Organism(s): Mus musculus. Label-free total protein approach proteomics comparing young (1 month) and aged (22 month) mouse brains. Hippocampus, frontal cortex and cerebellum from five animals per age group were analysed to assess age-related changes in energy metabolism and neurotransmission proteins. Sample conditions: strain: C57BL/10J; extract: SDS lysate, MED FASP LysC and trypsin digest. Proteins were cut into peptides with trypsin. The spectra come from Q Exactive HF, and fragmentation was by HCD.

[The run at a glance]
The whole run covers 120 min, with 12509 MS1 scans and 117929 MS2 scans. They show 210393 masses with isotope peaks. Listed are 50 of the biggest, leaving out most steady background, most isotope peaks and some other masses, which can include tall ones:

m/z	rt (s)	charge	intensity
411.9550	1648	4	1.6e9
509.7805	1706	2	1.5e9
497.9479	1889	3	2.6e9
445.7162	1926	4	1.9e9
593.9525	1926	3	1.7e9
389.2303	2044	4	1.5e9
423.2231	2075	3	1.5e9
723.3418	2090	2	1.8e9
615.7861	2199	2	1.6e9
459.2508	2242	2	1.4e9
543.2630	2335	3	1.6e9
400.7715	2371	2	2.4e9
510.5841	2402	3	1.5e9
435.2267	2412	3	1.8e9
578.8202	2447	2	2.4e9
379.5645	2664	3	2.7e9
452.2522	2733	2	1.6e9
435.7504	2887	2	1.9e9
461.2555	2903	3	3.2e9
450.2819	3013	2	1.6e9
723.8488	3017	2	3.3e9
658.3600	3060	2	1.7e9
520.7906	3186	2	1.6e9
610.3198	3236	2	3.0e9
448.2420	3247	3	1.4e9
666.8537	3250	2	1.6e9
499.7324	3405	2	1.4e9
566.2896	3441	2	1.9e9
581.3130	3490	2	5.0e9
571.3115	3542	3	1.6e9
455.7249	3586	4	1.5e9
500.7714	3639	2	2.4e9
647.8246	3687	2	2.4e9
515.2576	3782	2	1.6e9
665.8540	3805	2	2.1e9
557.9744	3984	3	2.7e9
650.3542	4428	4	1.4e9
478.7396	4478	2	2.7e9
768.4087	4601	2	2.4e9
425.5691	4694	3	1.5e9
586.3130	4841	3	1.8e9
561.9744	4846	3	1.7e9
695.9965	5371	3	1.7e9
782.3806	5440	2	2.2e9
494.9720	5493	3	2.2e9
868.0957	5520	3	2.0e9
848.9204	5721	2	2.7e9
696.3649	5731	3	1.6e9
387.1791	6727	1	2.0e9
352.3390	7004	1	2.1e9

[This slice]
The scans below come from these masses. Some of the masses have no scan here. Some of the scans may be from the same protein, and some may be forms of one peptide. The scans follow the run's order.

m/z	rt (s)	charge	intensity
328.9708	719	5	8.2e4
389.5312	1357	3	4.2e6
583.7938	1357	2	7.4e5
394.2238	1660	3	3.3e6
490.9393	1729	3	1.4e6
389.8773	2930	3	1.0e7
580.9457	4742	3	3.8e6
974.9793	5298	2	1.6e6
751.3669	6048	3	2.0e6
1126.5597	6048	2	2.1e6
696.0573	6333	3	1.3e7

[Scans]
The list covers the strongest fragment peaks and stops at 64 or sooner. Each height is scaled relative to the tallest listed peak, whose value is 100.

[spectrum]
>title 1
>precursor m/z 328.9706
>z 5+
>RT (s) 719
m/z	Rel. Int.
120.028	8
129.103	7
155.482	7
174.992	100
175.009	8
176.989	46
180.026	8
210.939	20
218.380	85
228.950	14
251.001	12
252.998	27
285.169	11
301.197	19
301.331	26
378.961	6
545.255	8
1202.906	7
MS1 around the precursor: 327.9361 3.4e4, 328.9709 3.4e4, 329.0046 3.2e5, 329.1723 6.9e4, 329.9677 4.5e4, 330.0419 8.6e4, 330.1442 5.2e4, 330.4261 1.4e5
Marked peaks: no ion series assigned
Sequence: unidentified

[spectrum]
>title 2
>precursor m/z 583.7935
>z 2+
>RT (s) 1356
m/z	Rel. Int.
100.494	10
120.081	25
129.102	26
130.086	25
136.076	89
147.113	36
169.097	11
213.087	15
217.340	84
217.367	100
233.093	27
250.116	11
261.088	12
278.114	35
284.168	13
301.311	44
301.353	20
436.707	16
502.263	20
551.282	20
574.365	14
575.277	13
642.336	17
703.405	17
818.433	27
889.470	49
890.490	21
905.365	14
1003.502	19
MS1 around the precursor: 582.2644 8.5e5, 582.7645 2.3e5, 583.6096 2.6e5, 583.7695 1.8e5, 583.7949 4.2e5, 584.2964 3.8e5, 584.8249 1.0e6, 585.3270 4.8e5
Marked peaks: 129.102 y1-H2O; 130.086 y1-NH3; 136.076 imm. Y; 147.113 y1; 250.116 a2; 261.088 b2-NH3; 278.114 b2; 502.263 y9^2; 574.365 y5; 575.277 precursor-NH3^2; 703.405 y6; 818.433 y7; 889.470 y8; 1003.502 y9
Sequence: YNADEARSLK
Confidence: 99%

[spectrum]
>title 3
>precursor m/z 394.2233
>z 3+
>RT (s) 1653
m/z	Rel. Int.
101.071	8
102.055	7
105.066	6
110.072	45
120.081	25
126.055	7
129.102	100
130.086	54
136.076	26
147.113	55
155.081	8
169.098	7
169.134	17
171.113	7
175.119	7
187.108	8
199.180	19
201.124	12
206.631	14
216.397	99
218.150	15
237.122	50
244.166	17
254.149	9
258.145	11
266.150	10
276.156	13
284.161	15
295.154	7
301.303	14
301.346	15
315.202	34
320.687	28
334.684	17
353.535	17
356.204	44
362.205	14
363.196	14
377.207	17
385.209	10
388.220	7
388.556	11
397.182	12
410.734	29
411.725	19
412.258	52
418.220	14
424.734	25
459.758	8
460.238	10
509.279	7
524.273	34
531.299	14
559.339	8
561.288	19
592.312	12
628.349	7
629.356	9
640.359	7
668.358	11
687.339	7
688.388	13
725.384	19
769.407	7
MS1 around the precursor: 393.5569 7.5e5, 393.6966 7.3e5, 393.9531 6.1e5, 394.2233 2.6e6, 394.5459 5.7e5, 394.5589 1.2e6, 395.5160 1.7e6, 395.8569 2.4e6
Marked peaks: 110.072 imm. H; 120.081 imm. F; 129.102 y1-H2O; 130.086 y1-NH3; 147.113 y1; 201.124 y2-NH3; 206.631 y4^2; 218.150 y2; 266.150 internal PPA; 315.202 y3; 334.684 b5^2; 385.209 b6^2; 388.220 precursor-H2O^3; 388.556 precursor-NH3^3; 412.258 y4; 418.220 b3; 424.734 b7-H2O^2; 531.299 b4; 668.358 b5; 769.407 b6
Sequence: NFRIHTPPAK
Confidence: 99%

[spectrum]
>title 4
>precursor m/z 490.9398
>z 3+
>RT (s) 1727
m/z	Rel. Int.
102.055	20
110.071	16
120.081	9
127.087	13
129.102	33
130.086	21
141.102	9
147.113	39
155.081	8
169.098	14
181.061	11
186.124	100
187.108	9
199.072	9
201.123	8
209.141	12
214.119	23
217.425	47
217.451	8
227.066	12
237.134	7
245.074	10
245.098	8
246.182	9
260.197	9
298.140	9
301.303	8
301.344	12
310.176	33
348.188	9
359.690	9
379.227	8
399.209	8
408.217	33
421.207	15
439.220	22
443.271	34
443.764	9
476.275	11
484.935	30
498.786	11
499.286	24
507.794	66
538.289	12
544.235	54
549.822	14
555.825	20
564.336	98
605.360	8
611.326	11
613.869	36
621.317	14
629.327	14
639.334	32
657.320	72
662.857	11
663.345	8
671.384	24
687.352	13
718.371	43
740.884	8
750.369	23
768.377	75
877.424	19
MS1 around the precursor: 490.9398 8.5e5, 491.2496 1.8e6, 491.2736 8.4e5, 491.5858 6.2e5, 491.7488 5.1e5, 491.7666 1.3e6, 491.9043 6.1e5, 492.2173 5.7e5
Marked peaks: 102.055 a1; 129.102 y1-H2O; 130.086 y1-NH3; 147.113 y1; 227.066 b2-H2O; 245.074 b2; 439.220 b4-H2O; 443.271 y7^2; 484.935 precursor-H2O^3; 498.786 y8-H2O^2; 499.286 y8-NH3^2; 507.794 y8^2; 555.825 y9-NH3^2; 564.336 y9^2; 605.360 y10-NH3^2; 613.869 y10^2; 662.857 b11^2; 671.384 y11^2
Sequence: EDVLEQRGRLQK
Confidence: 95%
Probably co-isolated: EREELPPSSVSNK [z=3] - 348.188 y3; 544.235 b4; 621.317 y6; 657.320 b5; 718.371 y7

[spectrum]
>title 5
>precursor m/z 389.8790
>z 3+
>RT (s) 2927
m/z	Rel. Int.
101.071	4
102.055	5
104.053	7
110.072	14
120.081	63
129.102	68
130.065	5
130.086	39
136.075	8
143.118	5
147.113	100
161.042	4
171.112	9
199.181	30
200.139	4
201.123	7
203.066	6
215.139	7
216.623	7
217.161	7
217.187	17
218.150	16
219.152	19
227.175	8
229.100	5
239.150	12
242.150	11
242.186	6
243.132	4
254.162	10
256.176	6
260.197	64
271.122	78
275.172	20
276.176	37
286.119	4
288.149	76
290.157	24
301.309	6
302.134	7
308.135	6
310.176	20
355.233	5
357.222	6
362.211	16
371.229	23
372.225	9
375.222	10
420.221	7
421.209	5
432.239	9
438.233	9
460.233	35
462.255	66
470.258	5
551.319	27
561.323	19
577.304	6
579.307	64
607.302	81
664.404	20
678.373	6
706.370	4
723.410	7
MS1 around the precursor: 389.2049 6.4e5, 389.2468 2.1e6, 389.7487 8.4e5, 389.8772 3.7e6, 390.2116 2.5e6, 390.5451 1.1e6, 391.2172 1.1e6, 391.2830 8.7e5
Marked peaks: 120.081 b2-NH3^2; 129.102 y1-H2O; 130.086 y1-NH3; 147.113 y1; 239.150 b2-NH3; 242.186 y2-H2O; 256.176 b2; 260.197 y2; 302.134 internal VSD; 357.222 b3; 375.222 y3; 432.239 a4; 460.233 b4; 462.255 y4; 561.323 y5; 579.307 a5; 607.302 b5; 678.373 a6; 706.370 b6
Sequence: VRTCFVSDLK
Confidence: 99%

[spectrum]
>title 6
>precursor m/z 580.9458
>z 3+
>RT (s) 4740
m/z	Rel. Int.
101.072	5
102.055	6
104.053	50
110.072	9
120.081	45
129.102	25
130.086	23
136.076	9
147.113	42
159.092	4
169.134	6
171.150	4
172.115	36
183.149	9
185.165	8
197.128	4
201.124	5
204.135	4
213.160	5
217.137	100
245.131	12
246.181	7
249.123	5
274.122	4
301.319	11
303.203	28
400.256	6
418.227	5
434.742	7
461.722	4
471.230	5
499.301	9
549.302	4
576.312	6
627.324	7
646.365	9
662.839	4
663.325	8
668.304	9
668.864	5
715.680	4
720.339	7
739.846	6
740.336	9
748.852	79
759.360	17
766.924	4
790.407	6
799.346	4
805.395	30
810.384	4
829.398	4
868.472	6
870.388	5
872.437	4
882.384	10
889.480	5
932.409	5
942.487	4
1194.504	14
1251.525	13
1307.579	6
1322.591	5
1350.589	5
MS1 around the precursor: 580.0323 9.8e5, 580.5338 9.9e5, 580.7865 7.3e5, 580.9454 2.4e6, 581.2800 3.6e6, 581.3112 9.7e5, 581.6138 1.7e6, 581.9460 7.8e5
Marked peaks: 102.055 imm. E; 104.053 imm. M; 120.081 imm. F; 129.102 y1-H2O; 130.086 y1-NH3; 147.113 y1; 217.137 a2; 245.131 b2; 246.181 y2; 303.203 y3; 418.227 y4; 663.325 y12^2; 668.304 y6; 720.339 y13^2; 739.846 y14-H2O^2; 740.336 y14-NH3^2; 748.852 y14^2; 799.346 y7; 805.395 y15^2; 870.388 y8; 942.487 b9
Sequence: MLGNGRLEAMCFDGVK
Confidence: 99%

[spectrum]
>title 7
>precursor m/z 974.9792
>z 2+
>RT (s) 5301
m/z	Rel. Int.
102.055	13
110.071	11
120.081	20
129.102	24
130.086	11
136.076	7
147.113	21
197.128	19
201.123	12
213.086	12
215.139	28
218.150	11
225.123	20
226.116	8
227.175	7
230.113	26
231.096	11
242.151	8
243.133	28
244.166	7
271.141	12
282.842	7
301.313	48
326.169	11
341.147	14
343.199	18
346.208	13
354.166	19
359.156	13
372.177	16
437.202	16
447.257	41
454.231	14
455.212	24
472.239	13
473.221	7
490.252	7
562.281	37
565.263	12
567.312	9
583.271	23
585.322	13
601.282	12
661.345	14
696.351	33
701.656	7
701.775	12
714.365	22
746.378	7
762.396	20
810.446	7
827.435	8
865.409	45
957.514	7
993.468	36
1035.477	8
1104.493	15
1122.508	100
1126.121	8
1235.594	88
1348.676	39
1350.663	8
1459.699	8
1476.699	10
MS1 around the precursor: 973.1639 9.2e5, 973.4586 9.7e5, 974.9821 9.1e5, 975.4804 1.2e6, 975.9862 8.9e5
Marked peaks: 102.055 a1; 129.102 y1-H2O; 130.086 y1-NH3; 147.113 y1; 201.123 y2-NH3; 213.086 internal ET-H2O; 215.139 a2; 218.150 y2; 225.123 b2-H2O; 227.175 internal LL; 230.113 internal TQ; 231.096 internal ET; 242.151 internal QL; 243.133 b2; 341.147 internal ETQ-H2O; 343.199 internal TQL; 346.208 y4; 354.166 b3-H2O; 359.156 internal ETQ; 372.177 b3; 447.257 y5; 455.212 b4-H2O; 472.239 internal LETQ; 473.221 b4; 562.281 y6; 583.271 b5-H2O; 601.282 b5; 661.345 y7; 696.351 b6-H2O; 714.365 b6; 762.396 y8; 865.409 y9; 993.468 y10; 1104.493 y11-H2O; 1122.508 y11; 1235.594 y12; 1348.676 y13; 1459.699 y14-NH3
Sequence: ELETQLLEQCTVDTGAAK
Confidence: 99%

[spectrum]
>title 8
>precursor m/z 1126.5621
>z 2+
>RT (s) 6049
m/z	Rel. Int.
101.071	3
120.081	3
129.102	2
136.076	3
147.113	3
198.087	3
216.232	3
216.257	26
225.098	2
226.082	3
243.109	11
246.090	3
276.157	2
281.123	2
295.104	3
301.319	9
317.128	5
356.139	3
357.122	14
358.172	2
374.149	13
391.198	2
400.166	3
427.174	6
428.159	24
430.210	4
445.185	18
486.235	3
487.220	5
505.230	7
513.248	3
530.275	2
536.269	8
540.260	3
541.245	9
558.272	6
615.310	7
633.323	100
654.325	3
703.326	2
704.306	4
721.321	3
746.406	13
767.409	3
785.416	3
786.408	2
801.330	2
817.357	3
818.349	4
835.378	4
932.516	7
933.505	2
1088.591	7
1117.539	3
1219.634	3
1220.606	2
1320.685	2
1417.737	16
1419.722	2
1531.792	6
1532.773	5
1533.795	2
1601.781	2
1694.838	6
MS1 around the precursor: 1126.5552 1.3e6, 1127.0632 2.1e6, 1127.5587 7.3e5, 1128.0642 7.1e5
Marked peaks: 101.071 a1; 129.102 y1-H2O; 136.076 imm. Y; 147.113 y1; 225.098 b2-H2O; 226.082 b2-NH3; 243.109 b2; 246.090 internal NM; 276.157 y2; 317.128 internal NMA; 356.139 b3-H2O; 357.122 b3-NH3; 374.149 b3; 391.198 internal IYN; 427.174 b4-H2O; 428.159 b4-NH3; 430.210 internal NMAI; 445.185 b4; 486.235 internal PTMGV; 487.220 internal PPYE; 530.275 a5; 536.269 y4; 540.260 b5-H2O; 541.245 b5-NH3; 558.272 b5; 615.310 y5-H2O; 633.323 y5; 703.326 b6-H2O; 704.306 b6-NH3; 746.406 y6; 817.357 b7-H2O; 818.349 b7-NH3; 835.378 b7; 932.516 y8; 1088.591 y10; 1117.539 precursor-H2O^2; 1219.634 y11; 1320.685 y12; 1417.737 y13; 1531.792 y14; 1601.781 b15-H2O; 1694.838 y15
Sequence: QNMAIYNPTMGVSVLPPYEK
Confidence: 99%

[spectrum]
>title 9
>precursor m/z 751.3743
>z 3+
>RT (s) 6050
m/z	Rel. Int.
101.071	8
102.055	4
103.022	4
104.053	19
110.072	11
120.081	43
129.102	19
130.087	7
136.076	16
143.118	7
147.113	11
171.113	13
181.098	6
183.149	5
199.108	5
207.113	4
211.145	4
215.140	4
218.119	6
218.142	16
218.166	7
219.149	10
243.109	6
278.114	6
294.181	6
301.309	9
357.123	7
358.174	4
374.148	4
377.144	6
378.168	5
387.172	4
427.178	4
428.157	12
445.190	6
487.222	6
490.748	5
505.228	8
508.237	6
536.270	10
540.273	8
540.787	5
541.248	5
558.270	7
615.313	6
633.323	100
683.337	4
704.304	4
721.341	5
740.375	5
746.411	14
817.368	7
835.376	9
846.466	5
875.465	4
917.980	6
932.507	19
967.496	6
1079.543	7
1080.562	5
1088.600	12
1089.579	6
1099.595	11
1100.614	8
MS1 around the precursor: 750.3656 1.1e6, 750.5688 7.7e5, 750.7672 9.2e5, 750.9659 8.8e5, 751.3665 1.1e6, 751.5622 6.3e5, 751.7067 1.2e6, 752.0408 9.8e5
Same neutral mass as scan 8, in a different charge state and at about the same time. Shared peaks include scan 8's b5, b7, y1, y4, y5, y6, y8 and y10.
Marked peaks: 101.071 a1; 102.055 imm. E; 104.053 imm. M; 129.102 y1-H2O; 130.087 y1-NH3; 136.076 imm. Y; 147.113 y1; 171.113 internal PT-CO; 181.098 internal PT-H2O; 183.149 internal LP-CO; 199.108 internal PT; 211.145 internal LP; 243.109 b2; 278.114 internal YN; 357.123 b3-NH3; 358.174 internal PPY; 374.148 b3; 387.172 internal PTMG; 427.178 b4-H2O; 428.157 b4-NH3; 445.190 b4; 487.222 internal PPYE; 536.270 y4; 541.248 b5-NH3; 558.270 b5; 615.313 y5-H2O; 633.323 y5; 704.304 b6-NH3; 721.341 b6; 746.411 y6; 817.368 b7-H2O; 835.376 b7; 932.507 y8; 1088.600 y10
Sequence: QNMAIYNPTMGVSVLPPYEK
Confidence: 99%

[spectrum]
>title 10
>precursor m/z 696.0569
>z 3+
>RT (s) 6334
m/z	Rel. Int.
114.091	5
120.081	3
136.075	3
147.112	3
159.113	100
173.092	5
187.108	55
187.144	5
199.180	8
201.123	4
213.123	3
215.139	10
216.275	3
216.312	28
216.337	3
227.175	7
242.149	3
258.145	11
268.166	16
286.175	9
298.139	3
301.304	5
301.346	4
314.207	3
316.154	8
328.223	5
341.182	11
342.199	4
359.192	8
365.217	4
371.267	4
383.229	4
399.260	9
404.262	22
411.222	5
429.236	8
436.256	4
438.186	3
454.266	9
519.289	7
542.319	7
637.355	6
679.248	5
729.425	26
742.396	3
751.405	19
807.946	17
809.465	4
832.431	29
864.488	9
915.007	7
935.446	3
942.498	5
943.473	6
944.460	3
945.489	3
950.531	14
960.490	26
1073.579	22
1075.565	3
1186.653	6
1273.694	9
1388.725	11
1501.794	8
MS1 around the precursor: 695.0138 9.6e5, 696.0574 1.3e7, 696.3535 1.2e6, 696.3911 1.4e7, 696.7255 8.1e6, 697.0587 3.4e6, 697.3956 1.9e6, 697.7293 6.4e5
Marked peaks: 147.112 y1; 159.113 a2; 173.092 internal AT; 187.108 b2; 187.144 internal TL-CO; 199.180 internal LI-CO; 201.123 internal SL; 215.139 internal TL; 227.175 internal LI; 242.149 internal LQ; 258.145 b3; 268.166 internal ATL-H2O; 286.175 internal ATL; 314.207 internal SLL; 328.223 internal TLI; 341.182 b4-H2O; 342.199 internal ILD; 359.192 b4; 365.217 y6^2; 399.260 internal ATLI; 404.262 y3; 429.236 internal ILDS; 454.266 b5-H2O; 519.289 y4; 637.355 y11^2; 729.425 y6; 742.396 y13-H2O^2; 751.405 y13^2; 807.946 y14^2; 832.431 y7; 864.488 y15^2; 915.007 y16^2; 943.473 y8-NH3; 950.531 y17^2; 960.490 y8; 1073.579 y9; 1186.653 y10; 1273.694 y11; 1388.725 y12; 1501.794 y13
Sequence: SVATLILDSLLQCPIDTRK
Confidence: 99%

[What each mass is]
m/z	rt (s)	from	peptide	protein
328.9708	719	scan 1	unassigned	-
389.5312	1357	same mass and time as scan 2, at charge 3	YNADEARSLK	Eif1ax (or a close relative)
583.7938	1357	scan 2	YNADEARSLK	Eif1ax (or a close relative)
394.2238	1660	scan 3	NFRIHTPPAK	Actr10
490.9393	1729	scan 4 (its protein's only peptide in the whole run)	EDVLEQRGRLQK	Rrp9 (rests on one peptide)
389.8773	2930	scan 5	VRTCFVSDLK	Actr10
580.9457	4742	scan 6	MLGNGRLEAMCFDGVK	Eif1ax
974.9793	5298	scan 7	ELETQLLEQCTVDTGAAK	Actr10
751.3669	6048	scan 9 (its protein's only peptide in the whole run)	QNMAIYNPTMGVSVLPPYEK	Nectin1 (rests on one peptide)
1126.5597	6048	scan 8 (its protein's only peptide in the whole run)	QNMAIYNPTMGVSVLPPYEK	Nectin1 (rests on one peptide)
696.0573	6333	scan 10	SVATLILDSLLQCPIDTRK	Actr10

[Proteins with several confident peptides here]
- Scans 2 and 6: 2 peptides of Eukaryotic translation initiation factor 1A, X-chromosomal (Eif1ax, Q8BMJ3). These scans cover residues 41-56 and 95-104 of its 144 residues. 1 of the peptides could also come from a close relative.
- Scans 3, 5, 7 and 10: 4 peptides of Actin-related protein 10 (Actr10, Q9QZB7). These scans cover residues 174-191, 212-221, 279-297 and 340-349 of its 417 residues.